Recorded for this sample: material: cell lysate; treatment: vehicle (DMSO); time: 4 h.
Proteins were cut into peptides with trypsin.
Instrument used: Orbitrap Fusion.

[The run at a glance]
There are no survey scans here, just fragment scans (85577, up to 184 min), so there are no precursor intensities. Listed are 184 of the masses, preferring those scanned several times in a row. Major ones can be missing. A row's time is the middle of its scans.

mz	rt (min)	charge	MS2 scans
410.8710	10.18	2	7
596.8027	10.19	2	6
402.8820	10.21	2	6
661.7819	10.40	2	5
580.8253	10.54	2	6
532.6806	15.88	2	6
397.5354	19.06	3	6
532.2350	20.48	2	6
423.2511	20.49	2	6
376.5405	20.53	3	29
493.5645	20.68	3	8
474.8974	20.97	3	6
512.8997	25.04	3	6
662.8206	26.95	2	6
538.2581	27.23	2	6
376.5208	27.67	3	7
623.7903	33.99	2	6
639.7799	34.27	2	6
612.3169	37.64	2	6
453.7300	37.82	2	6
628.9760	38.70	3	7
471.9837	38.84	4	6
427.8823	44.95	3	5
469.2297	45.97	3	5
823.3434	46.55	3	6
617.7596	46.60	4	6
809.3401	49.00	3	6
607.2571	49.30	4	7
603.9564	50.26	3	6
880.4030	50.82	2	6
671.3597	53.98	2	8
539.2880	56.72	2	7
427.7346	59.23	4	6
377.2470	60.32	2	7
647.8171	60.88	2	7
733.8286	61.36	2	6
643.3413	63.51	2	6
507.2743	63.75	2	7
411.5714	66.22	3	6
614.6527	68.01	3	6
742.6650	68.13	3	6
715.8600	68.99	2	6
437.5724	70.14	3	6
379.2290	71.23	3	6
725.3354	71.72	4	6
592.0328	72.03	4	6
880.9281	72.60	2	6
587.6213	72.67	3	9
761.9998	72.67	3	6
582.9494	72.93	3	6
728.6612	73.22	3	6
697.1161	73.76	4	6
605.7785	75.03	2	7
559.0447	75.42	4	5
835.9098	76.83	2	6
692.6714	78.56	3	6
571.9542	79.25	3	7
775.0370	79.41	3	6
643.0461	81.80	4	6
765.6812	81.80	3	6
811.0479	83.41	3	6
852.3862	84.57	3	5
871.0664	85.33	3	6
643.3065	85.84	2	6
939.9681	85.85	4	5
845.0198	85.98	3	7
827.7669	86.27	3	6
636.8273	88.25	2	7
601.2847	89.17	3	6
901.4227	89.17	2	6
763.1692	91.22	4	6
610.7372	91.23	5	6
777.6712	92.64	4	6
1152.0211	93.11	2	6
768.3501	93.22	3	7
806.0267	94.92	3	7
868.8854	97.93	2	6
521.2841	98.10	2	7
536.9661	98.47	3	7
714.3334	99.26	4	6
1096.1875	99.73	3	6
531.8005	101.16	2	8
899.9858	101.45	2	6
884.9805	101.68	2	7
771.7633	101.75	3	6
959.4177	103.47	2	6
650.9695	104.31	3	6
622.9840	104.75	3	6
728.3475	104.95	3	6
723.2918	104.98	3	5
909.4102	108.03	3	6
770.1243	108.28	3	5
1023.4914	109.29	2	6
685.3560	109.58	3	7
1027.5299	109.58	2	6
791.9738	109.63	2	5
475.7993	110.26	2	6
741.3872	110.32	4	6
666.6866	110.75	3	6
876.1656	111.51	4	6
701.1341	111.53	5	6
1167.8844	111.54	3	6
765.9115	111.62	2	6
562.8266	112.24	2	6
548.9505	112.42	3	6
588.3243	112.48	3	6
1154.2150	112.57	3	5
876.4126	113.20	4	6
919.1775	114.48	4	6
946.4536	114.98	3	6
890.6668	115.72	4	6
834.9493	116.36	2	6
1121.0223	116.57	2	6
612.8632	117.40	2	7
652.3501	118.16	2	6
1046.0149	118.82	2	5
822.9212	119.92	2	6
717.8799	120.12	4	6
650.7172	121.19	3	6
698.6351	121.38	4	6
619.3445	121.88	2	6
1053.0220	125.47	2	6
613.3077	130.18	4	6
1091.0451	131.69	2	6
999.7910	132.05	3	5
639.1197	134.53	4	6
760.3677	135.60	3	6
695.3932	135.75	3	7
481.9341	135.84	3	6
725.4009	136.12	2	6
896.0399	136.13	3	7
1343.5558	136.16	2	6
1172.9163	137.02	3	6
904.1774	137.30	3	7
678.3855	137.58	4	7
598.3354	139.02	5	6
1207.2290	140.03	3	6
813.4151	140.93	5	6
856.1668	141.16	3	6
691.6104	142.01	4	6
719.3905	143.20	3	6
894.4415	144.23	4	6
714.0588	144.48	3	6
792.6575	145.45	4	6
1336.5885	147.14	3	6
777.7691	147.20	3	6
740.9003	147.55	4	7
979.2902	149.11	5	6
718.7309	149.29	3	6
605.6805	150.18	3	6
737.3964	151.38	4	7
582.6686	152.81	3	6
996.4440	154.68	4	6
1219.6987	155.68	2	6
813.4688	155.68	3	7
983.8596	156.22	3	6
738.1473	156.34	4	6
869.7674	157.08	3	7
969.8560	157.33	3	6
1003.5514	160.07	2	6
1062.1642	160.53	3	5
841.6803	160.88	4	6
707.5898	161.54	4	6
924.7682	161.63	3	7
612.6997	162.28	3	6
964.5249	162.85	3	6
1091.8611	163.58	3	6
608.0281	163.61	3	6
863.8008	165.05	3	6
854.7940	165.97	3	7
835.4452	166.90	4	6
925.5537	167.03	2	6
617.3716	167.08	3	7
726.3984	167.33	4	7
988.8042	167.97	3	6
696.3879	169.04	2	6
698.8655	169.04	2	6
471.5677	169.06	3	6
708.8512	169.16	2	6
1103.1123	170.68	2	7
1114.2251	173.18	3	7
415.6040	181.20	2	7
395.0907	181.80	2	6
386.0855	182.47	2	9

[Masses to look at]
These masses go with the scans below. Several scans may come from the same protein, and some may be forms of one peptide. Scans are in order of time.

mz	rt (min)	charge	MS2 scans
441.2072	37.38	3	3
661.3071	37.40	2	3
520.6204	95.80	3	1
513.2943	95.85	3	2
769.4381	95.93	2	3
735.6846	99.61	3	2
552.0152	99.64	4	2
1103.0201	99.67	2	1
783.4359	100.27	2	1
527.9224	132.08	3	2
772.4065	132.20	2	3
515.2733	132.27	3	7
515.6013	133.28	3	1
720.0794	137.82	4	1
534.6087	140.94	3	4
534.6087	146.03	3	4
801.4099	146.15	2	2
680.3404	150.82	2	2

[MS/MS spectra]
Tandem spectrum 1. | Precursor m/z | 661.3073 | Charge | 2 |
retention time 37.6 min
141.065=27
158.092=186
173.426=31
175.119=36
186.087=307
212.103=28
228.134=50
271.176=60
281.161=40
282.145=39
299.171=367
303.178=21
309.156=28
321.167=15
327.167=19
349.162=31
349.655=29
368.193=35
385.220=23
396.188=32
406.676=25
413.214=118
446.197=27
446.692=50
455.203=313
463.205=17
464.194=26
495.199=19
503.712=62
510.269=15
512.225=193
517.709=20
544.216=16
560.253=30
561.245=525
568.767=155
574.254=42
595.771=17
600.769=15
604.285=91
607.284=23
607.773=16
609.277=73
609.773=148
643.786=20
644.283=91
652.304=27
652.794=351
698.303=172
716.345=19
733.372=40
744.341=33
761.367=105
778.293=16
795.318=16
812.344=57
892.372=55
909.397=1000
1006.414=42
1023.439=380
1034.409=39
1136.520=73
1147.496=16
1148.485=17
ID: NALNPNHPC[+58.0055]QR
Certainty: good, 90%
Also possible: nothing close
Source protein: Pyruvate:ferredoxin oxidoreductase (nifJ, A0A3E2VL12, Enterocloster citroniae)
Peaks accounted for:
y1+ +R: 175.119
y2+ +Q: 303.178
y3+ +C[+58.0055]: 464.194
y4+ +P: 561.245
y5+ +H: 698.303
y5++: 349.655
y6+ +N: 812.344
y6++: 406.676
y7+ +P: 909.397
y7++: 455.203
y8+ +N: 1023.439
y8++: 512.225
y9+ +L: 1136.520
y9++: 568.767
y10++ +A: 604.285
b2+ +NA: 186.087
b3+ +L: 299.171
b4+ +N: 413.214
b5+ +P: 510.269
b7+ +NH: 761.367
b10+ +PC[+58.0055]Q: 1147.496
b10++: 574.254
y4-NH3+: 544.216
y6-NH3+: 795.318
y7-NH3+: 892.372
y7-NH3++: 446.692
y8-NH3+: 1006.414
y8-NH3++: 503.712
y9-NH3++: 560.253
y10-NH3++: 595.771
b3-H2O+: 281.161
b3-NH3+: 282.145
b4-NH3+: 396.188
b6-NH3+: 607.284
b7-NH3+: 744.341
a2+: 158.092
a3+: 271.176
a4+: 385.220
a7+: 733.372
precursor-H2O++: 652.304
precursor-NH3++: 652.794
internal NP: 212.103
internal LN: 228.134
internal PNH: 349.162
internal NPNH: 463.205

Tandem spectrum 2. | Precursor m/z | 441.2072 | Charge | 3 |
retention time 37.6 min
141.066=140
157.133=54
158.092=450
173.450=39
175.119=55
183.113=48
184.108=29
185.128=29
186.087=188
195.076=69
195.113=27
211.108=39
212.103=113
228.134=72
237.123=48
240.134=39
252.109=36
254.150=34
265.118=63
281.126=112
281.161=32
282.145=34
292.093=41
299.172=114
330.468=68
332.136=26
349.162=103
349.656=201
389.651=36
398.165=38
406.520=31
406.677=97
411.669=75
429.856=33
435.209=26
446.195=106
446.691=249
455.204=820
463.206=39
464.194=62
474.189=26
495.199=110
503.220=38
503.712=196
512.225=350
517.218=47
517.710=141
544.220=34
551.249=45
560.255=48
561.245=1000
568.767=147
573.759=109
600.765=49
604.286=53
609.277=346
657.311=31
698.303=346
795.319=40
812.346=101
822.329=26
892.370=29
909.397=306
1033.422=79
The same neutral mass as scan 1, in a different charge state and at about the same time. Shared peaks include scan 1's y5++, y6+, y6++, y7+, y7++, y8++, y9++ and y10++.
ID: NALNPNHPC[+58.0055]QR
Certainty: good, 90%
Also possible: nothing close
Source protein: Pyruvate:ferredoxin oxidoreductase (nifJ, A0A3E2VL12, Enterocloster citroniae)
Peaks accounted for:
y1+ +R: 175.119
y3+ +C[+58.0055]Q: 464.194
y4+ +P: 561.245
y4++: 281.126
y5+ +H: 698.303
y5++: 349.656
y6+ +N: 812.346
y6++: 406.677
y7+ +P: 909.397
y7++: 455.204
y8++ +N: 512.225
y9++ +L: 568.767
y10++ +A: 604.286
b2+ +NA: 186.087
b3+ +L: 299.172
y4-NH3+: 544.220
y6-NH3+: 795.319
y6-NH3++: 398.165
y7-NH3+: 892.370
y7-NH3++: 446.691
y8-NH3++: 503.712
y9-NH3++: 560.255
b3-H2O+: 281.161
b3-NH3+: 282.145
a2+: 158.092
internal AL-CO: 157.133
internal NP-CO: 184.108
internal AL: 185.128
internal NP: 212.103
internal LN: 228.134
internal NH: 252.109
internal PNH: 349.162
internal NPNH: 463.206

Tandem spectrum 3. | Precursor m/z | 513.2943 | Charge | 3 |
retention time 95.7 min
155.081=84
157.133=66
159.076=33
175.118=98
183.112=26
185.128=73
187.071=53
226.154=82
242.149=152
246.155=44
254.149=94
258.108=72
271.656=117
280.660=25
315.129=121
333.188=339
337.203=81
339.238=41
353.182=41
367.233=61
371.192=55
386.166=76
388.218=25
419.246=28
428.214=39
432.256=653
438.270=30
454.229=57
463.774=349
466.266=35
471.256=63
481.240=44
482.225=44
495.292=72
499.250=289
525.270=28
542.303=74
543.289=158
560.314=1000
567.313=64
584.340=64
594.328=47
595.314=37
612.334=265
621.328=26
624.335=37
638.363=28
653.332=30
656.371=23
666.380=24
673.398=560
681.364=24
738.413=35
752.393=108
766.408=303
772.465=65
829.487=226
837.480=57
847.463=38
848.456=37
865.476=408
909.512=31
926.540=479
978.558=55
ID: IAGEQLPGVIQVSAR
Certainty: firm, 99%
Also possible: nothing close
Source protein: Pyruvate:ferredoxin oxidoreductase (nifJ, A0A3E2VL12, Enterocloster citroniae)
Peaks accounted for:
y1+ +R: 175.118
y2+ +A: 246.155
y3+ +S: 333.188
y4+ +V: 432.256
y5+ +Q: 560.314
y5++: 280.660
y6+ +I: 673.398
y6++: 337.203
y7+ +V: 772.465
y8+ +G: 829.487
y9+ +P: 926.540
y9++: 463.774
y11++ +QL: 584.340
b2+ +IA: 185.128
b3+ +G: 242.149
b4+ +E: 371.192
b5+ +Q: 499.250
b6+ +L: 612.334
b8+ +PG: 766.408
b9+ +V: 865.476
b10+ +I: 978.558
y5-H2O+: 542.303
y5-NH3+: 543.289
y5-H2O++: 271.656
y6-NH3+: 656.371
y9-NH3+: 909.512
b4-H2O+: 353.182
b5-H2O+: 481.240
b5-NH3+: 482.225
b6-H2O+: 594.328
b9-H2O+: 847.463
b9-NH3+: 848.456
a2+: 157.133
a5+: 471.256
a8+: 738.413
a9+: 837.480
internal PG: 155.081
internal SA: 159.076
internal GE: 187.071
internal PGV: 254.149
internal EQ: 258.108
internal GEQ: 315.129
internal LPGV: 367.233
internal AGEQ: 386.166
internal GEQL: 428.214
internal PGVIQ: 495.292

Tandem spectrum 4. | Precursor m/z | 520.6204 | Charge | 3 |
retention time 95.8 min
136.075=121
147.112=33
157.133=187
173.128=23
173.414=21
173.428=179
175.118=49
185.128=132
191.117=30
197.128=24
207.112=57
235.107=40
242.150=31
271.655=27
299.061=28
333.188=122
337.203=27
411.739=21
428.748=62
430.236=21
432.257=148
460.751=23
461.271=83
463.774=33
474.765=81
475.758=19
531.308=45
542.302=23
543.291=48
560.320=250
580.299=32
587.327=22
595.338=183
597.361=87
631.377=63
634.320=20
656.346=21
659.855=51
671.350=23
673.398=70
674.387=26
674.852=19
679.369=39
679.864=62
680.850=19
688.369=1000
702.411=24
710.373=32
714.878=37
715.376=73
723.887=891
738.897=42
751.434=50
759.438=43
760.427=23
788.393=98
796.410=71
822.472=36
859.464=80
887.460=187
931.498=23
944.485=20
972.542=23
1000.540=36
ID: no peptide assigned

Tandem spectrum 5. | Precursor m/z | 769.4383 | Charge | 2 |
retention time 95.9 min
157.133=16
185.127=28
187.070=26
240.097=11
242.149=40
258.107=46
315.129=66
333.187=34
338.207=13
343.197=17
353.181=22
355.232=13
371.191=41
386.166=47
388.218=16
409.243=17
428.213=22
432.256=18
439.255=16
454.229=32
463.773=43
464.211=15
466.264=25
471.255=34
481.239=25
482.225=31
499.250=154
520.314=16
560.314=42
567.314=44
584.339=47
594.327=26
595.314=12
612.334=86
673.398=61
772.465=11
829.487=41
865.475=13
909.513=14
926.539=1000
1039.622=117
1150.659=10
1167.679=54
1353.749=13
Same neutral mass as scan 3, in a different charge state and at about the same time. The peaks in common include that scan's y4+, y5+, y6+, y7+, y8+, y9+, y9++ and y11++.
ID: IAGEQLPGVIQVSAR
Certainty: firm, 99%
Also possible: nothing close
Source protein: Pyruvate:ferredoxin oxidoreductase (nifJ, A0A3E2VL12, Enterocloster citroniae)
Peaks accounted for:
y3+ +SAR: 333.187
y4+ +V: 432.256
y5+ +Q: 560.314
y6+ +I: 673.398
y7+ +V: 772.465
y8+ +G: 829.487
y9+ +P: 926.539
y9++: 463.773
y10+ +L: 1039.622
y10++: 520.314
y11+ +Q: 1167.679
y11++: 584.339
y13+ +GE: 1353.749
b2+ +IA: 185.127
b3+ +G: 242.149
b4+ +E: 371.191
b5+ +Q: 499.250
b6+ +L: 612.334
b9+ +PGV: 865.475
y9-NH3+: 909.513
y11-NH3+: 1150.659
b4-H2O+: 353.181
b5-H2O+: 481.239
b5-NH3+: 482.225
b6-H2O+: 594.327
a2+: 157.133
a4+: 343.197
a5+: 471.255
internal GE: 187.070
internal EQ-H2O: 240.097
internal EQ: 258.107
internal GEQ: 315.129
internal AGEQ: 386.166
internal GEQL: 428.213

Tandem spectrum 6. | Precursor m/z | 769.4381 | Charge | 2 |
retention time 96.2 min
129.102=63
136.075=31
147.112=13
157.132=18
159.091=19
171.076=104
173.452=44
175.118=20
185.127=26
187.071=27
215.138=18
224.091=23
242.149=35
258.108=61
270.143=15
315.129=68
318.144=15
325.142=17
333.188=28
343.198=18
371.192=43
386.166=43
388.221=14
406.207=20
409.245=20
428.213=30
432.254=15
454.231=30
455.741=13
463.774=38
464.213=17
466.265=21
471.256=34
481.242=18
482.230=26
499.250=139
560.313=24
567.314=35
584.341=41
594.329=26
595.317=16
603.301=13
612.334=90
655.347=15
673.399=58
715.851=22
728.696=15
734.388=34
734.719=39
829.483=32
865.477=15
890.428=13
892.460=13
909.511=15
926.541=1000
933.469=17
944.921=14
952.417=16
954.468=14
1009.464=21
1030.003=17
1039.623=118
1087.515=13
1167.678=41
Same precursor as scan 5 and at about the same time. Recurring here: that scan's y5+, y6+, y8+, y9+, y9++, y10+, y11+ and y11++.
ID: IAGEQLPGVIQVSAR
Certainty: firm, 99%
Also possible: nothing close
Source protein: Pyruvate:ferredoxin oxidoreductase (nifJ, A0A3E2VL12, Enterocloster citroniae)
Peaks accounted for:
y1+ +R: 175.118
y3+ +SA: 333.188
y4+ +V: 432.254
y5+ +Q: 560.313
y6+ +I: 673.399
y8+ +GV: 829.483
y9+ +P: 926.541
y9++: 463.774
y10+ +L: 1039.623
y11+ +Q: 1167.678
y11++: 584.341
b2+ +IA: 185.127
b3+ +G: 242.149
b4+ +E: 371.192
b5+ +Q: 499.250
b6+ +L: 612.334
b9+ +PGV: 865.477
y9-NH3+: 909.511
b5-H2O+: 481.242
b6-H2O+: 594.329
a2+: 157.132
a4+: 343.198
a5+: 471.256
internal GE: 187.071
internal EQ: 258.108
internal GEQ: 315.129
internal AGEQ: 386.166
internal GEQL: 428.213

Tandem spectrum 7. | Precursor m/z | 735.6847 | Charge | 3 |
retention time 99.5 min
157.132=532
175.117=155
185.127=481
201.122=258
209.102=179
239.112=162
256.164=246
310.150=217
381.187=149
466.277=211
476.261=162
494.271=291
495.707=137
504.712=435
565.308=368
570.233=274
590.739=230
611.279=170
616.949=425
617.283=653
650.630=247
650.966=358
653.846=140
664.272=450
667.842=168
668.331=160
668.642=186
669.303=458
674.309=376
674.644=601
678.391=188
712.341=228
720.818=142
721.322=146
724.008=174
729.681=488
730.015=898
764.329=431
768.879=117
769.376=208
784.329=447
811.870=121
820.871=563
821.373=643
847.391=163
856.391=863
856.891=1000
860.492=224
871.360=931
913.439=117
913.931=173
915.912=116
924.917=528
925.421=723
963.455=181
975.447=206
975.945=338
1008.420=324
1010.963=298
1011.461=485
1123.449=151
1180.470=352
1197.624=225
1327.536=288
ID: ALATHALSIFGDHSDVYAC[+58.0055]R
Certainty: good, 90%
Also possible: nothing close
Source protein: Pyruvate:ferredoxin oxidoreductase (nifJ, A0A3E2VL12, Enterocloster citroniae)
Peaks accounted for:
y1+ +R: 175.117
y4+ +YAC[+58.0055]: 570.233
y5+ +V: 669.303
y6+ +D: 784.329
y7+ +S: 871.360
y8+ +H: 1008.420
y8++: 504.712
y9+ +D: 1123.449
y10+ +G: 1180.470
y10++: 590.739
y11+ +F: 1327.536
y11++: 664.272
y12++ +I: 720.818
y13++ +S: 764.329
y14++ +L: 820.871
y15++ +A: 856.391
y16++ +H: 924.917
y17++ +T: 975.447
y17+++: 650.630
y18++ +A: 1010.963
y18+++: 674.309
b2+ +AL: 185.127
b3+ +A: 256.164
b5+ +TH: 494.271
b6+ +A: 565.308
b7+ +L: 678.391
b12+: 1197.624
b13++ +H: 667.842
b15++ +SD: 768.879
y8-H2O++: 495.707
y14-H2O++: 811.870
y15-H2O++: 847.391
y16-H2O++: 915.912
b5-H2O+: 476.261
b9-H2O+: 860.492
a2+: 157.132
a5+: 466.277
precursor-H2O+++: 729.681
precursor-NH3+++: 730.015
internal LS: 201.122
internal HA: 209.102
internal TH: 239.112
internal ATH: 310.150
internal ATHA: 381.187
y17+++ isotope: 650.966
y18+++ isotope: 674.644
y12++ isotope: 721.322
b15++ isotope: 769.376
y14++ isotope: 821.373
y15++ isotope: 856.891
y16++ isotope: 925.421
y17++ isotope: 975.945
y18++ isotope: 1011.461

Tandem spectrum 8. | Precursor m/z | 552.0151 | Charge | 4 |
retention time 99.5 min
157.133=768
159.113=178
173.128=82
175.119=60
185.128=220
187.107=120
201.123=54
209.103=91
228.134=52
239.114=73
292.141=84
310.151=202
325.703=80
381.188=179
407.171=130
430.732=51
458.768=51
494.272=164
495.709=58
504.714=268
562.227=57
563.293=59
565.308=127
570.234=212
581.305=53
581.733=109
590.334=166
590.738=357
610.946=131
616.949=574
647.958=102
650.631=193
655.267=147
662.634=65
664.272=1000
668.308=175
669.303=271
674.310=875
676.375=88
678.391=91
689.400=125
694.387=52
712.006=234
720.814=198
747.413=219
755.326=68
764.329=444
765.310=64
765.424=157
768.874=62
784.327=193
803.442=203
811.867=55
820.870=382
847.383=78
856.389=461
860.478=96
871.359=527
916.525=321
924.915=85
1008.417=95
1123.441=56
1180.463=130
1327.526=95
Same neutral mass as scan 7, at another charge and at about the same time. Shared peaks include scan 7's y11++, y12++, y13++, y14++, y15++, y16++, y17+++ and y18+++.
ID: ALATHALSIFGDHSDVYAC[+58.0055]R
Certainty: good, 90%
Also possible: nothing close
Source protein: Pyruvate:ferredoxin oxidoreductase (nifJ, A0A3E2VL12, Enterocloster citroniae)
Peaks accounted for:
y1+ +R: 175.119
y3+ +AC[+58.0055]: 407.171
y4+ +Y: 570.234
y5+ +V: 669.303
y6+ +D: 784.327
y7+ +S: 871.359
y8+ +H: 1008.417
y8++: 504.714
y9+ +D: 1123.441
y9++: 562.227
y10+ +G: 1180.463
y10++: 590.738
y11+ +F: 1327.526
y11++: 664.272
y12++ +I: 720.814
y13++ +S: 764.329
y14++ +L: 820.870
y15++ +A: 856.389
y16++ +H: 924.915
y16+++: 616.949
y17+++ +T: 650.631
y18+++ +A: 674.310
y19+++ +L: 712.006
b2+ +AL: 185.128
b5+ +ATH: 494.272
b6+ +A: 565.308
b7+ +L: 678.391
b8+ +S: 765.424
b15++: 768.874
y8-H2O++: 495.709
y10-H2O++: 581.733
y11-H2O++: 655.267
y13-H2O++: 755.326
y14-H2O++: 811.867
y15-H2O++: 847.383
b8-H2O+: 747.413
a2+: 157.133
internal LS-CO: 173.128
internal LS: 201.123
internal HA: 209.103
internal TH: 239.114
internal ATH-H2O: 292.141
internal ATH: 310.151
internal ATHA: 381.188
Probable second peptide in the scan: SVLNVMAAGIK [z=2] - b2+ 187.107, y6+ 590.334, y7+ 689.400, y8+ 803.442, y9+ 916.525

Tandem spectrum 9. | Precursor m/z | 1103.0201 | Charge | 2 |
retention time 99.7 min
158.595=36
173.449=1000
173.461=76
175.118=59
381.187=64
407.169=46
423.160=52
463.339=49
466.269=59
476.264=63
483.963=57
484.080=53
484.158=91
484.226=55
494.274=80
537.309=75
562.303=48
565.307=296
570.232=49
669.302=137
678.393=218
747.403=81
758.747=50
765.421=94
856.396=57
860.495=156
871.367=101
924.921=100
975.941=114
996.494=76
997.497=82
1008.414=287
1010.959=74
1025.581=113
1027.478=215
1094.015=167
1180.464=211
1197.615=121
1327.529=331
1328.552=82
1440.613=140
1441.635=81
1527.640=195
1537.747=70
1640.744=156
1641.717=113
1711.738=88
The same neutral mass as scan 8, in a different charge state and at about the same time. The peaks in common include that scan's y4+, y5+, y7+, y8+, y10+, y11+, y15++ and y16++.
ID: ALATHALSIFGDHSDVYAC[+58.0055]R
Certainty: good, 90%
Also possible: nothing close
Source protein: Pyruvate:ferredoxin oxidoreductase (nifJ, A0A3E2VL12, Enterocloster citroniae)
Peaks accounted for:
y1+ +R: 175.118
y3+ +AC[+58.0055]: 407.169
y4+ +Y: 570.232
y5+ +V: 669.302
y7+ +SD: 871.367
y8+ +H: 1008.414
y10+ +GD: 1180.464
y11+ +F: 1327.529
y12+ +I: 1440.613
y13+ +S: 1527.640
y14+ +L: 1640.744
y15++ +A: 856.396
y16++ +H: 924.921
y18++ +AT: 1010.959
b5+: 494.274
b6+ +A: 565.307
b7+ +L: 678.393
b8+ +S: 765.421
b10+ +IF: 1025.581
b12+ +GD: 1197.615
b5-H2O+: 476.264
b8-H2O+: 747.403
b9-H2O+: 860.495
a6+: 537.309
precursor-H2O++: 1094.015
internal ATHA: 381.187

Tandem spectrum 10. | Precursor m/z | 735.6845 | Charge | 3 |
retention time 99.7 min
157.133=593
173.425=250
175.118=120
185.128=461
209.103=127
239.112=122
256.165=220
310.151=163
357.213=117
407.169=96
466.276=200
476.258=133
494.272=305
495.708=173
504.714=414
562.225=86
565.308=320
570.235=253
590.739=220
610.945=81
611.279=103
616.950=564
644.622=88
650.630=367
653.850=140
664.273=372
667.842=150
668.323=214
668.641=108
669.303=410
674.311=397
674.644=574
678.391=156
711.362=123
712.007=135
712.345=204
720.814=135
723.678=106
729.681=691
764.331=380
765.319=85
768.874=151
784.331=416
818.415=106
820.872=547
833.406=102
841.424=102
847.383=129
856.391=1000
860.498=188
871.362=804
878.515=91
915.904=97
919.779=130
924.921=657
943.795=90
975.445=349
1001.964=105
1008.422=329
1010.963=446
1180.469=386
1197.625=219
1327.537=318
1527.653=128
The same neutral mass as scan 8, at another charge and at about the same time. The peaks in common include that scan's y12++, y13++, y14++, y15++, y16++, y17+++, y18+++ and y19+++.
ID: ALATHALSIFGDHSDVYAC[+58.0055]R
Certainty: good, 90%
Also possible: nothing close
Source protein: Pyruvate:ferredoxin oxidoreductase (nifJ, A0A3E2VL12, Enterocloster citroniae)
Peaks accounted for:
y1+ +R: 175.118
y3+ +AC[+58.0055]: 407.169
y4+ +Y: 570.235
y5+ +V: 669.303
y6+ +D: 784.331
y7+ +S: 871.362
y8+ +H: 1008.422
y8++: 504.714
y9++ +D: 562.225
y10+ +G: 1180.469
y10++: 590.739
y11+ +F: 1327.537
y11++: 664.273
y12++ +I: 720.814
y13+ +S: 1527.653
y13++: 764.331
y14++ +L: 820.872
y15++ +A: 856.391
y16++ +H: 924.921
y17++ +T: 975.445
y17+++: 650.630
y18++ +A: 1010.963
y18+++: 674.311
y19+++ +L: 712.007
b2+ +AL: 185.128
b3+ +A: 256.165
b4+ +T: 357.213
b5+ +H: 494.272
b6+ +A: 565.308
b7+ +L: 678.391
b9+ +SI: 878.515
b12+ +FGD: 1197.625
b13++ +H: 667.842
b14++ +S: 711.362
b15++ +D: 768.874
b16++ +V: 818.415
y8-H2O++: 495.708
y15-H2O++: 847.383
y18-H2O++: 1001.964
b5-H2O+: 476.258
b9-H2O+: 860.498
a2+: 157.133
a5+: 466.276
precursor-H2O+++: 729.681
internal HA: 209.103
internal TH: 239.112
internal ATH: 310.151
y18+++ isotope: 674.644
y19+++ isotope: 712.345

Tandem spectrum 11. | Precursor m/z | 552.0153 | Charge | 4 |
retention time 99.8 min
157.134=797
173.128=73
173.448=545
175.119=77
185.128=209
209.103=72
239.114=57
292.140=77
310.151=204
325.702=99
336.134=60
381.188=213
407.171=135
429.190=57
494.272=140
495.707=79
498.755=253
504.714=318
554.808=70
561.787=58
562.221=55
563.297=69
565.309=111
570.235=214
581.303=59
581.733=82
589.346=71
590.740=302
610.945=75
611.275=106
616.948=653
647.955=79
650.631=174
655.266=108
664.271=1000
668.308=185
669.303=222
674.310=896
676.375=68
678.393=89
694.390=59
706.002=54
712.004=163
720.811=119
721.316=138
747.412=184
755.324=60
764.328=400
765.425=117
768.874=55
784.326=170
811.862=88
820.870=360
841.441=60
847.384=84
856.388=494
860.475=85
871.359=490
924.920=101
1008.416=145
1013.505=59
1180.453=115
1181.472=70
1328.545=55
The same neutral mass as scan 7, in a different charge state and at about the same time. The peaks in common include scan 7's y11++, y12++, y13++, y14++, y15++, y16++, y17+++ and y18+++.
ID: ALATHALSIFGDHSDVYAC[+58.0055]R
Certainty: good, 90%
Also possible: nothing close
Source protein: Pyruvate:ferredoxin oxidoreductase (nifJ, A0A3E2VL12, Enterocloster citroniae)
Peaks accounted for:
y1+ +R: 175.119
y2+ +C[+58.0055]: 336.134
y3+ +A: 407.171
y4+ +Y: 570.235
y5+ +V: 669.303
y6+ +D: 784.326
y7+ +S: 871.359
y8+ +H: 1008.416
y8++: 504.714
y9++ +D: 562.221
y10++ +G: 590.740
y11++ +F: 664.271
y12++ +I: 720.811
y13++ +S: 764.328
y14++ +L: 820.870
y15++ +A: 856.388
y16++ +H: 924.920
y16+++: 616.948
y17+++ +T: 650.631
y18+++ +A: 674.310
y19+++ +L: 712.004
b2+ +AL: 185.128
b5+ +ATH: 494.272
b6+ +A: 565.309
b7+ +L: 678.393
b8+ +S: 765.425
b15++: 768.874
y8-H2O++: 495.707
y10-H2O++: 581.733
y11-H2O++: 655.266
y13-H2O++: 755.324
y14-H2O++: 811.862
y15-H2O++: 847.384
b8-H2O+: 747.412
a2+: 157.134
internal HA: 209.103
internal TH: 239.114
internal ATH-H2O: 292.140
internal ATH: 310.151
internal ATHA: 381.188
y12++ isotope: 721.316

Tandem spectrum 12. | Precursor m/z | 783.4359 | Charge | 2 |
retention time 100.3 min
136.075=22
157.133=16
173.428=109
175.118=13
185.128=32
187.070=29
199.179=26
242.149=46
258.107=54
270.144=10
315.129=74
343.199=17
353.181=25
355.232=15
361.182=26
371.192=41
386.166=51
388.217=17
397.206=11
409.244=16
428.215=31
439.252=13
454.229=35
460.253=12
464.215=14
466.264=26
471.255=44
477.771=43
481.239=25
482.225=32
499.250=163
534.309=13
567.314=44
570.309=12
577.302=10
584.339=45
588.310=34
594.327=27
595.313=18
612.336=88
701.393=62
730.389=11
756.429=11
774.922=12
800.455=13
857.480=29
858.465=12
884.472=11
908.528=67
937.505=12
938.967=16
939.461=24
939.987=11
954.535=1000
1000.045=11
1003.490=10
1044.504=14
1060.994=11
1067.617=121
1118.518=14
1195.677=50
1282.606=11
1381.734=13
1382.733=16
Against scan 5, this peptide measures about 28.00 Da heavier. Shared peaks include scan 5's b2+, b3+, b4+, b5+ and b6+. Shifted by that mass: that scan's y3+ to 361.182, y4+ to 460.253, y5+ to 588.310, y6+ to 701.393, y7+ to 800.455.
ID: IAGEQLPGVIQVS[+27.9949]AR
Certainty: good, 90%
Also possible: nothing close
Source protein: Pyruvate:ferredoxin oxidoreductase (nifJ, A0A3E2VL12, Enterocloster citroniae)
Peaks accounted for:
y1+ +R: 175.118
y3+ +S[+27.9949]A: 361.182
y4+ +V: 460.253
y5+ +Q: 588.310
y6+ +I: 701.393
y7+ +V: 800.455
y8+ +G: 857.480
y9+ +P: 954.535
y9++: 477.771
y10+ +L: 1067.617
y10++: 534.309
y11+ +Q: 1195.677
y13+ +GE: 1381.734
b2+ +IA: 185.128
b3+ +G: 242.149
b4+ +E: 371.192
b5+ +Q: 499.250
b6+ +L: 612.336
y9-NH3+: 937.505
b4-H2O+: 353.181
b5-H2O+: 481.239
b5-NH3+: 482.225
b6-H2O+: 594.327
b6-NH3+: 595.313
a2+: 157.133
a4+: 343.199
a5+: 471.255
a6+: 584.339
precursor-NH3++: 774.922
internal GE: 187.070
internal EQ: 258.107
internal GEQ: 315.129
internal AGEQ: 386.166
internal GEQL: 428.215
y13+ isotope: 1382.733

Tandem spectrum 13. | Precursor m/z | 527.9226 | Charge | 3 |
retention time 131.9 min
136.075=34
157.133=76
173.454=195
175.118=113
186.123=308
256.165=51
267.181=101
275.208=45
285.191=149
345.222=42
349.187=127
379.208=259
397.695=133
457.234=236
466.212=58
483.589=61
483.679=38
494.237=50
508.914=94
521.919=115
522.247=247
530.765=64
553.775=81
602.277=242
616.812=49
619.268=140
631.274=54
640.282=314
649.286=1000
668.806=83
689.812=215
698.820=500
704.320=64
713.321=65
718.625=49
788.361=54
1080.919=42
ID: unassigned

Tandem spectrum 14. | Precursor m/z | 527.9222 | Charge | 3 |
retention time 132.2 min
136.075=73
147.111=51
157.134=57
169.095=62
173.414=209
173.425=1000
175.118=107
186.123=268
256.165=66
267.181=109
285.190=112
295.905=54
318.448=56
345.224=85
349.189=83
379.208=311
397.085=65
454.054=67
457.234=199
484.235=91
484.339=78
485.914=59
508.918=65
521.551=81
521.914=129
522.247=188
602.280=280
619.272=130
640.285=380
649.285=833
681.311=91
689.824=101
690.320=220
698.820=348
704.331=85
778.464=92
ID: GKVPFINFFDGFR + a calcium ion in place of two protons (+37.947 Da) (site open)
Certainty: tentative, 40%
Also possible: nothing close
Source protein: Pyruvate:ferredoxin oxidoreductase (nifJ, A0A3E2VL12, Enterocloster citroniae), if the peptide is right
Peaks accounted for:
y1+ +R: 175.118
y3+ +GF: 379.208
y10++: 649.285
y11++ +V: 698.820
b2+ +GK: 186.123
b3+ +V: 285.190
b10++: 602.280
b12++ +GF: 704.331
y10-H2O++: 640.285
y11-H2O++: 689.824
b2-NH3+: 169.095
b3-H2O+: 267.181
precursor-H2O+++: 521.914
precursor-NH3+++: 522.247

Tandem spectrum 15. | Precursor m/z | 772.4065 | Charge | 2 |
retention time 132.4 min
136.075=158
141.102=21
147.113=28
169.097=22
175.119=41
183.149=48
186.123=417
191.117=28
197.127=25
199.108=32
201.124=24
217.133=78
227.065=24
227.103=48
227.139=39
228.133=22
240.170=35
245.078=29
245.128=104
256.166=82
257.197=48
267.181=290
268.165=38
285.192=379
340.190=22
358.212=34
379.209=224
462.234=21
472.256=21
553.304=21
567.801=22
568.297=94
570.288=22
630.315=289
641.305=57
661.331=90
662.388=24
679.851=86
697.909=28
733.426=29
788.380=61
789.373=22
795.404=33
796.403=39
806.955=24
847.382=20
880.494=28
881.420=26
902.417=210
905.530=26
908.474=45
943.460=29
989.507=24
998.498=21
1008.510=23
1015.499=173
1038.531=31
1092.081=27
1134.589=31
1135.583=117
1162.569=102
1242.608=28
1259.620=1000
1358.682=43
ID: GKVPFINFFDGFR
Certainty: firm, 99%
Also possible: nothing close
Source protein: Pyruvate:ferredoxin oxidoreductase (nifJ, A0A3E2VL12, Enterocloster citroniae)
Peaks accounted for:
y1+ +R: 175.119
y3+ +GF: 379.209
y5+ +FD: 641.305
y6+ +F: 788.380
y7+ +N: 902.417
y8+ +I: 1015.499
y9+ +F: 1162.569
y10+ +P: 1259.620
y10++: 630.315
y11+ +V: 1358.682
y11++: 679.851
b2+ +GK: 186.123
b3+ +V: 285.192
b2-NH3+: 169.097
b3-H2O+: 267.181
b3-NH3+: 268.165
a3+: 257.197
internal VP: 197.127
internal PF-CO: 217.133
internal IN: 228.133
internal PF: 245.128
internal PFI: 358.212
internal PFIN: 472.256

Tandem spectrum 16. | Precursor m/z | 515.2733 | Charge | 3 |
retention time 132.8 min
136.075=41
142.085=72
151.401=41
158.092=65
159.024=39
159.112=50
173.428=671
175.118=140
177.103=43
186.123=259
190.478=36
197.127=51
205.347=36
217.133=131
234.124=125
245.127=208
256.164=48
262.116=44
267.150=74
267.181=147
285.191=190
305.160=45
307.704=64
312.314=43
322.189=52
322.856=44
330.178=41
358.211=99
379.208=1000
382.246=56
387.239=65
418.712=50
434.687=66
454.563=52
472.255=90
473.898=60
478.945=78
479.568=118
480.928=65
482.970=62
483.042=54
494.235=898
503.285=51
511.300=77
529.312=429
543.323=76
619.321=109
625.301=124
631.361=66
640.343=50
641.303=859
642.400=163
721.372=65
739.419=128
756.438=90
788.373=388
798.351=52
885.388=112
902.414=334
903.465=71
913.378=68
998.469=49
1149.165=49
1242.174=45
The same neutral mass as scan 15, in a different charge state and at about the same time. Shared peaks include scan 15's b2+, b3+, y1+, y3+, y5+, y6+ and y7+.
ID: GKVPFINFFDGFR
Certainty: firm, 99%
Also possible: nothing close
Source protein: Pyruvate:ferredoxin oxidoreductase (nifJ, A0A3E2VL12, Enterocloster citroniae)
Peaks accounted for:
y1+ +R: 175.118
y2+ +F: 322.189
y3+ +G: 379.208
y4+ +D: 494.235
y5+ +F: 641.303
y6+ +F: 788.373
y7+ +N: 902.414
b2+ +GK: 186.123
b3+ +V: 285.191
b4+ +P: 382.246
b5+ +F: 529.312
b6+ +I: 642.400
b7+ +N: 756.438
y1-NH3+: 158.092
y2-NH3+: 305.160
y7-NH3+: 885.388
y8-NH3+: 998.469
b3-H2O+: 267.181
b5-H2O+: 511.300
b7-NH3+: 739.419
internal VP: 197.127
internal PF-CO: 217.133
internal NF-CO: 234.124
internal PF: 245.127
internal NF: 262.116
internal PFI: 358.211
internal PFIN: 472.255
internal PFINF: 619.321

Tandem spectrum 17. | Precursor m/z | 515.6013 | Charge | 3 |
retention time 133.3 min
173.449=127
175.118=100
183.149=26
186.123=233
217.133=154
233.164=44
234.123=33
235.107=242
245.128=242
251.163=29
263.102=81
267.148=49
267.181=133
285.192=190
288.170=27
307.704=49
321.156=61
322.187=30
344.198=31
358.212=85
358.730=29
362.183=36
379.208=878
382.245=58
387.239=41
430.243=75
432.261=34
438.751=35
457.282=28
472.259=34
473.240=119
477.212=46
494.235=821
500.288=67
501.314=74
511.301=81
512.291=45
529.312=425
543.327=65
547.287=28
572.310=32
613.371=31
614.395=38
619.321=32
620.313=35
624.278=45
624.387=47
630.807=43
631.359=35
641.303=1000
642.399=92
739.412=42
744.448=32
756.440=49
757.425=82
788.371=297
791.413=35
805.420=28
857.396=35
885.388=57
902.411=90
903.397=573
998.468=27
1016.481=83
Relative to scan 15, the neutral mass is about 0.98 Da heavier. Recurring here: scan 15's b2+, b3+, y1+, y3+, y5+ and y6+. Shifted by that mass, divided by the ion's charge: scan 15's y7+ to 903.397, y8+ to 1016.481, y10++ to 630.807.
ID: GKVPFIN[+0.9840]FFDGFR
Certainty: firm, 99%
Also possible: nothing close
Source protein: Pyruvate:ferredoxin oxidoreductase (nifJ, A0A3E2VL12, Enterocloster citroniae)
Peaks accounted for:
y1+ +R: 175.118
y2+ +F: 322.187
y3+ +G: 379.208
y4+ +D: 494.235
y5+ +F: 641.303
y5++: 321.156
y6+ +F: 788.371
y7+ +N[+0.9840]: 903.397
y8+ +I: 1016.481
y10++ +PF: 630.807
b2+ +GK: 186.123
b3+ +V: 285.192
b4+ +P: 382.245
b5+ +F: 529.312
b6+ +I: 642.399
b7+ +N[+0.9840]: 757.425
y3-NH3+: 362.183
y4-NH3+: 477.212
y5-NH3+: 624.278
y7-H2O+: 885.388
y8-H2O+: 998.468
b3-H2O+: 267.181
b5-H2O+: 511.301
b5-NH3+: 512.291
b6-H2O+: 624.387
b7-H2O+: 739.412
a5+: 501.314
internal PF-CO: 217.133
internal N[+0.9840]F-CO: 235.107
internal PF: 245.128
internal N[+0.9840]F: 263.102
internal VPF: 344.198
internal PFI: 358.212
internal VPFI: 457.282
internal PFIN[+0.9840]: 473.240

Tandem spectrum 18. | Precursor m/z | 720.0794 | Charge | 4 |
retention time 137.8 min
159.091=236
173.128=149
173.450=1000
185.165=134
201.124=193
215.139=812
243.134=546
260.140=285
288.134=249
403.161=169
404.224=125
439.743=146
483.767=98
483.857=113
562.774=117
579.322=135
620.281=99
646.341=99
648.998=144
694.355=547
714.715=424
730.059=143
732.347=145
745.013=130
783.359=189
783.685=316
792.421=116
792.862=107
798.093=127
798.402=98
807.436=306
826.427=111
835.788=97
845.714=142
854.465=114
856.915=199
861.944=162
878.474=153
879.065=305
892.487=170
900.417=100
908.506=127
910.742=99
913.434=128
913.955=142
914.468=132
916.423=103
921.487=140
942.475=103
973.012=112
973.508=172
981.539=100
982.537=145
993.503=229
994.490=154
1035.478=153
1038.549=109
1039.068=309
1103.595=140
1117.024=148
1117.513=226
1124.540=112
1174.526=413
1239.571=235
ID: IETWDYDELKDMVDMDAIDEFRK
Certainty: firm, 99%
Also possible: nothing close
Source protein: Pyruvate:ferredoxin oxidoreductase (nifJ, A0A3E2VL12, Enterocloster citroniae)
Peaks accounted for:
y4+: 579.322
y5+ +D: 694.355
y6+ +I: 807.436
y6++: 404.224
y7+ +A: 878.474
y7++: 439.743
y8+ +D: 993.503
y9+ +M: 1124.540
y9++: 562.774
y10+ +D: 1239.571
y10++: 620.281
y13++ +DMV: 792.862
y14++ +K: 856.915
y15++ +L: 913.434
y17++ +DE: 1035.478
y18++ +Y: 1117.024
y18+++: 745.013
y19++ +D: 1174.526
y19+++: 783.359
y21+++ +TW: 879.065
b2+ +IE: 243.134
a2+: 215.139
internal TW-CO: 260.140
internal TW: 288.134
internal TWD: 403.161
imm(W): 159.091

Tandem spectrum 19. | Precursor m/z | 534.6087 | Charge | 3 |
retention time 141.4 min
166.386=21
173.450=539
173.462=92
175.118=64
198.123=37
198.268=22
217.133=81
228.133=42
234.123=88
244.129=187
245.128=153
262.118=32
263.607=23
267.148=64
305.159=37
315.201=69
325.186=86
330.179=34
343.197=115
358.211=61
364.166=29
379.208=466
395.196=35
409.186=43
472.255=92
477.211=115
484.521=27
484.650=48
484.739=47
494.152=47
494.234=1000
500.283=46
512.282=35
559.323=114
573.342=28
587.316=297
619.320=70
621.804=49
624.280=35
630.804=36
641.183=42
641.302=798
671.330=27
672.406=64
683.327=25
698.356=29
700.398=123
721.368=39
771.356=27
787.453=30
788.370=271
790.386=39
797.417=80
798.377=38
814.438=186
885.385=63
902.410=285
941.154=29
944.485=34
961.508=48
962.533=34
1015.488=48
Against scan 15, this peptide measures about 58.01 Da heavier. Shared peaks include that scan's y1+, y3+, y5+, y6+, y7+ and y8+. Shifted by that mass: scan 15's b2+ to 244.129, b3+ to 343.197.
ID: GK[+58.0055]VPFINFFDGFR
Certainty: fair, 75%
Also possible: nothing close
Source protein: Pyruvate:ferredoxin oxidoreductase (nifJ, A0A3E2VL12, Enterocloster citroniae), if the peptide is right
Peaks accounted for:
y1+ +R: 175.118
y3+ +GF: 379.208
y4+ +D: 494.234
y5+ +F: 641.302
y6+ +F: 788.370
y7+ +N: 902.410
y8+ +I: 1015.488
b2+ +GK[+58.0055]: 244.129
b3+ +V: 343.197
b5+ +PF: 587.316
b6+ +I: 700.398
b7+ +N: 814.438
b8+ +F: 961.508
y2-NH3+: 305.159
y4-NH3+: 477.211
y5-NH3+: 624.280
y7-NH3+: 885.385
y10-NH3++: 621.804
y11-NH3++: 671.330
b3-H2O+: 325.186
b7-NH3+: 797.417
b8-NH3+: 944.485
b8-H2O++: 472.255
a3+: 315.201
a5+: 559.323
a6+: 672.406
internal PF-CO: 217.133
internal IN: 228.133
internal NF-CO: 234.123
internal PF: 245.128
internal NF: 262.118
internal PFI: 358.211
internal NFF: 409.186
internal PFINF: 619.320

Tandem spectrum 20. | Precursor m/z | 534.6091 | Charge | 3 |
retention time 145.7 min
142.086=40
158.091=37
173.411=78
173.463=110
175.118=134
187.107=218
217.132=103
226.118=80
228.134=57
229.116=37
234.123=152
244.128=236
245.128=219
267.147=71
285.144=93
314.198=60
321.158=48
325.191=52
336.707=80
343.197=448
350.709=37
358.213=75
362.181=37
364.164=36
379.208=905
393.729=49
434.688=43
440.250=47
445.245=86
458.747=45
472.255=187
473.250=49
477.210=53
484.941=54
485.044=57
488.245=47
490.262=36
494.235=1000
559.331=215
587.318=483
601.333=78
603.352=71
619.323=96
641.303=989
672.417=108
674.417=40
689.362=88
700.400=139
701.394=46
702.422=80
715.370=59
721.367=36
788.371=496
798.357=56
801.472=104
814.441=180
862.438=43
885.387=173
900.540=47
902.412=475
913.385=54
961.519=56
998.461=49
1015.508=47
Compared with scan 15, the neutral mass is about 58.01 Da heavier. Recurring here: scan 15's y1+, y3+, y5+, y6+, y7+ and y8+. Shifted by that mass: that scan's b2+ to 244.128, b3+ to 343.197.
ID: GK[+58.0055]VPFINFFDGFR
Certainty: fair, 75%
Also possible: nothing close
Source protein: Pyruvate:ferredoxin oxidoreductase (nifJ, A0A3E2VL12, Enterocloster citroniae), if the peptide is right
Peaks accounted for:
y1+ +R: 175.118
y3+ +GF: 379.208
y4+ +D: 494.235
y5+ +F: 641.303
y5++: 321.158
y6+ +F: 788.371
y7+ +N: 902.412
y8+ +I: 1015.508
b2+ +GK[+58.0055]: 244.128
b3+ +V: 343.197
b4+ +P: 440.250
b5+ +F: 587.318
b6+ +I: 700.400
b6++: 350.709
b7+ +N: 814.441
b8+ +F: 961.519
y1-NH3+: 158.091
y3-NH3+: 362.181
y4-NH3+: 477.210
y7-NH3+: 885.387
y8-NH3+: 998.461
b2-H2O+: 226.118
b3-H2O+: 325.191
b8-H2O++: 472.255
internal PF-CO: 217.132
internal IN: 228.134
internal PF: 245.128
internal PFI: 358.213
internal PFINF: 619.323

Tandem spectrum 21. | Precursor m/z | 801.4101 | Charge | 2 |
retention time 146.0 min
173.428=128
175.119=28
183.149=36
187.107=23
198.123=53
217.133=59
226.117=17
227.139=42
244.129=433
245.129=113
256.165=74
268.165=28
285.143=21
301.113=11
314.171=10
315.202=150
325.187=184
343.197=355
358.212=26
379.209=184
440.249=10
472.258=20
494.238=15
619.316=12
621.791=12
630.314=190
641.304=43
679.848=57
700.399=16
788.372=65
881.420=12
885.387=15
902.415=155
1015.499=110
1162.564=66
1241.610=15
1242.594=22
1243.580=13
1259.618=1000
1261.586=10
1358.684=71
Compared with scan 15, the neutral mass is about 58.01 Da heavier. Recurring here: that scan's y6+, y7+, y8+, y9+, y10+, y10++, y11+ and y11++. Moved by the same mass: that scan's b2+ to 244.129, b3+ to 343.197.
ID: GK[+58.0055]VPFINFFDGFR
Certainty: fair, 75%
Also possible: nothing close
Source protein: Pyruvate:ferredoxin oxidoreductase (nifJ, A0A3E2VL12, Enterocloster citroniae), if the peptide is right
Peaks accounted for:
y1+ +R: 175.119
y3+ +GF: 379.209
y4+ +D: 494.238
y5+ +F: 641.304
y6+ +F: 788.372
y7+ +N: 902.415
y8+ +I: 1015.499
y9+ +F: 1162.564
y10+ +P: 1259.618
y10++: 630.314
y11+ +V: 1358.684
y11++: 679.848
b2+ +GK[+58.0055]: 244.129
b3+ +V: 343.197
b4+ +P: 440.249
b6+ +FI: 700.399
y7-NH3+: 885.387
y10-H2O+: 1241.610
y10-NH3+: 1242.594
b2-H2O+: 226.117
b3-H2O+: 325.187
b8-H2O++: 472.258
a3+: 315.202
internal PF-CO: 217.133
internal PF: 245.129
internal PFI: 358.212

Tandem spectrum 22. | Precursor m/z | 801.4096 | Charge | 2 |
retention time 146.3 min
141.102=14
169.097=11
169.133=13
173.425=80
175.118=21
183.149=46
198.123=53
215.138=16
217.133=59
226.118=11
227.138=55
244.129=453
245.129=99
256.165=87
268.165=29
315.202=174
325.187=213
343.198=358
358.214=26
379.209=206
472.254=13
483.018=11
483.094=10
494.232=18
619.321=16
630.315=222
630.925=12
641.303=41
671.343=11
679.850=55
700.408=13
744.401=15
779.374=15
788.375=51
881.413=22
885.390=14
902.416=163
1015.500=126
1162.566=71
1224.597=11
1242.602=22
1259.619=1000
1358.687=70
Compared with scan 15, the neutral mass is about 58.01 Da heavier. Shared peaks include scan 15's y6+, y7+, y8+, y9+, y10+, y10++, y11+ and y11++. Moved by the same mass: scan 15's b2+ to 244.129, b3+ to 343.198.
ID: GK[+58.0055]VPFINFFDGFR
Certainty: fair, 75%
Also possible: nothing close
Source protein: Pyruvate:ferredoxin oxidoreductase (nifJ, A0A3E2VL12, Enterocloster citroniae), if the peptide is right
Peaks accounted for:
y1+ +R: 175.118
y3+ +GF: 379.209
y4+ +D: 494.232
y5+ +F: 641.303
y6+ +F: 788.375
y7+ +N: 902.416
y8+ +I: 1015.500
y9+ +F: 1162.566
y10+ +P: 1259.619
y10++: 630.315
y11+ +V: 1358.687
y11++: 679.850
b2+ +GK[+58.0055]: 244.129
b3+ +V: 343.198
b6+ +PFI: 700.408
y7-NH3+: 885.390
y10-NH3+: 1242.602
b2-H2O+: 226.118
b3-H2O+: 325.187
b8-H2O++: 472.254
a3+: 315.202
internal PF-CO: 217.133
internal PF: 245.129
internal PFI: 358.214
internal PFINF: 619.321

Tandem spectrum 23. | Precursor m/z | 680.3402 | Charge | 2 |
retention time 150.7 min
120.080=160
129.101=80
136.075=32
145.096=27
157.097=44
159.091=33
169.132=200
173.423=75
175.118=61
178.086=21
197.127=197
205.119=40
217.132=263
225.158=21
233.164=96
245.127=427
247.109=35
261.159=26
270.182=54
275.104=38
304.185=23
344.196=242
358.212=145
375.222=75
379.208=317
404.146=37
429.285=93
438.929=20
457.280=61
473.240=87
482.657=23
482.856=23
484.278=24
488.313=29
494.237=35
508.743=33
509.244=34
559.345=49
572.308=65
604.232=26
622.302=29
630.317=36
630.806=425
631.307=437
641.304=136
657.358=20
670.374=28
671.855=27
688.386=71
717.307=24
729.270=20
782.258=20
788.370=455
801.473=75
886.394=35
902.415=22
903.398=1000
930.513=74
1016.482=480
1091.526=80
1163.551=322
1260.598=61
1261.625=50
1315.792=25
Relative to scan 17, this peptide measures about 185.12 Da lighter. Shared peaks include that scan's y1+, y3+, y4+, y5+, y6+, y7+, y8+ and y10++. Shifted by that mass: scan 17's b4+ to 197.127 (b2+ here), b5+ to 344.196 (b3+ here), b6+ to 457.280 (b4+ here), b7+ to 572.308 (b5+ here).
ID: VPFIN[+0.9840]FFDGFR
Certainty: firm, 99%
Also possible: nothing close
Source protein: Pyruvate:ferredoxin oxidoreductase (nifJ, A0A3E2VL12, Enterocloster citroniae)
Peaks accounted for:
y1+ +R: 175.118
y3+ +GF: 379.208
y4+ +D: 494.237
y5+ +F: 641.304
y6+ +F: 788.370
y7+ +N[+0.9840]: 903.398
y8+ +I: 1016.482
y8++: 508.743
y9+ +F: 1163.551
y10+ +P: 1260.598
y10++: 630.806
b2+ +VP: 197.127
b3+ +F: 344.196
b4+ +I: 457.280
b5+ +N[+0.9840]: 572.308
a2+: 169.132
a4+: 429.285
internal PF-CO: 217.132
internal FI-CO: 233.164
internal PF: 245.127
internal FI: 261.159
internal PFI: 358.212
internal PFIN[+0.9840]: 473.240
imm(F): 120.080
y8++ isotope: 509.244
y10++ isotope: 631.307

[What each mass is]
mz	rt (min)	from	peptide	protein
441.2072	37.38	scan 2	NALNPNHPC[+58.0055]QR	nifJ
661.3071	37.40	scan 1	NALNPNHPC[+58.0055]QR	nifJ
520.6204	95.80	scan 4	not assigned	-
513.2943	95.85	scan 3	IAGEQLPGVIQVSAR	nifJ
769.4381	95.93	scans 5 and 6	IAGEQLPGVIQVSAR	nifJ
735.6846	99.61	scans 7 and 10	ALATHALSIFGDHSDVYAC[+58.0055]R	nifJ
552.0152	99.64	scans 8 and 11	ALATHALSIFGDHSDVYAC[+58.0055]R	nifJ
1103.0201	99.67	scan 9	ALATHALSIFGDHSDVYAC[+58.0055]R	nifJ
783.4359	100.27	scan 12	IAGEQLPGVIQVS[+27.9949]AR	nifJ
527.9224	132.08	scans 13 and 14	GKVPFINFFDGFR + a calcium ion in place of two protons (+37.947 Da) (site open) (only a guess)	nifJ, if the peptide is right
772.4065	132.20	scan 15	GKVPFINFFDGFR	nifJ
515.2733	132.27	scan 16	GKVPFINFFDGFR	nifJ
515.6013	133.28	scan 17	GKVPFIN[+0.9840]FFDGFR	nifJ
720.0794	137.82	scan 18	IETWDYDELKDMVDMDAIDEFRK	nifJ
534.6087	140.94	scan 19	GK[+58.0055]VPFINFFDGFR (uncertain)	nifJ, if the peptide is right
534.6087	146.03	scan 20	GK[+58.0055]VPFINFFDGFR (uncertain)	nifJ, if the peptide is right
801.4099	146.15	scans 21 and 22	GK[+58.0055]VPFINFFDGFR (uncertain)	nifJ, if the peptide is right
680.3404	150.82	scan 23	VPFIN[+0.9840]FFDGFR	nifJ

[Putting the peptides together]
- Scans 1, 2, 3, 5, 6, 7, 8, 9, 10, 11, 12, 15, 16, 17, 18 and 23: 6 peptides of Pyruvate:ferredoxin oxidoreductase (nifJ, A0A3E2VL12, Enterocloster citroniae). These scans cover residues 100-134, 163-175 and 183-216 of its 1178 residues. Scans 14, 19, 20, 21 and 22 may belong here too.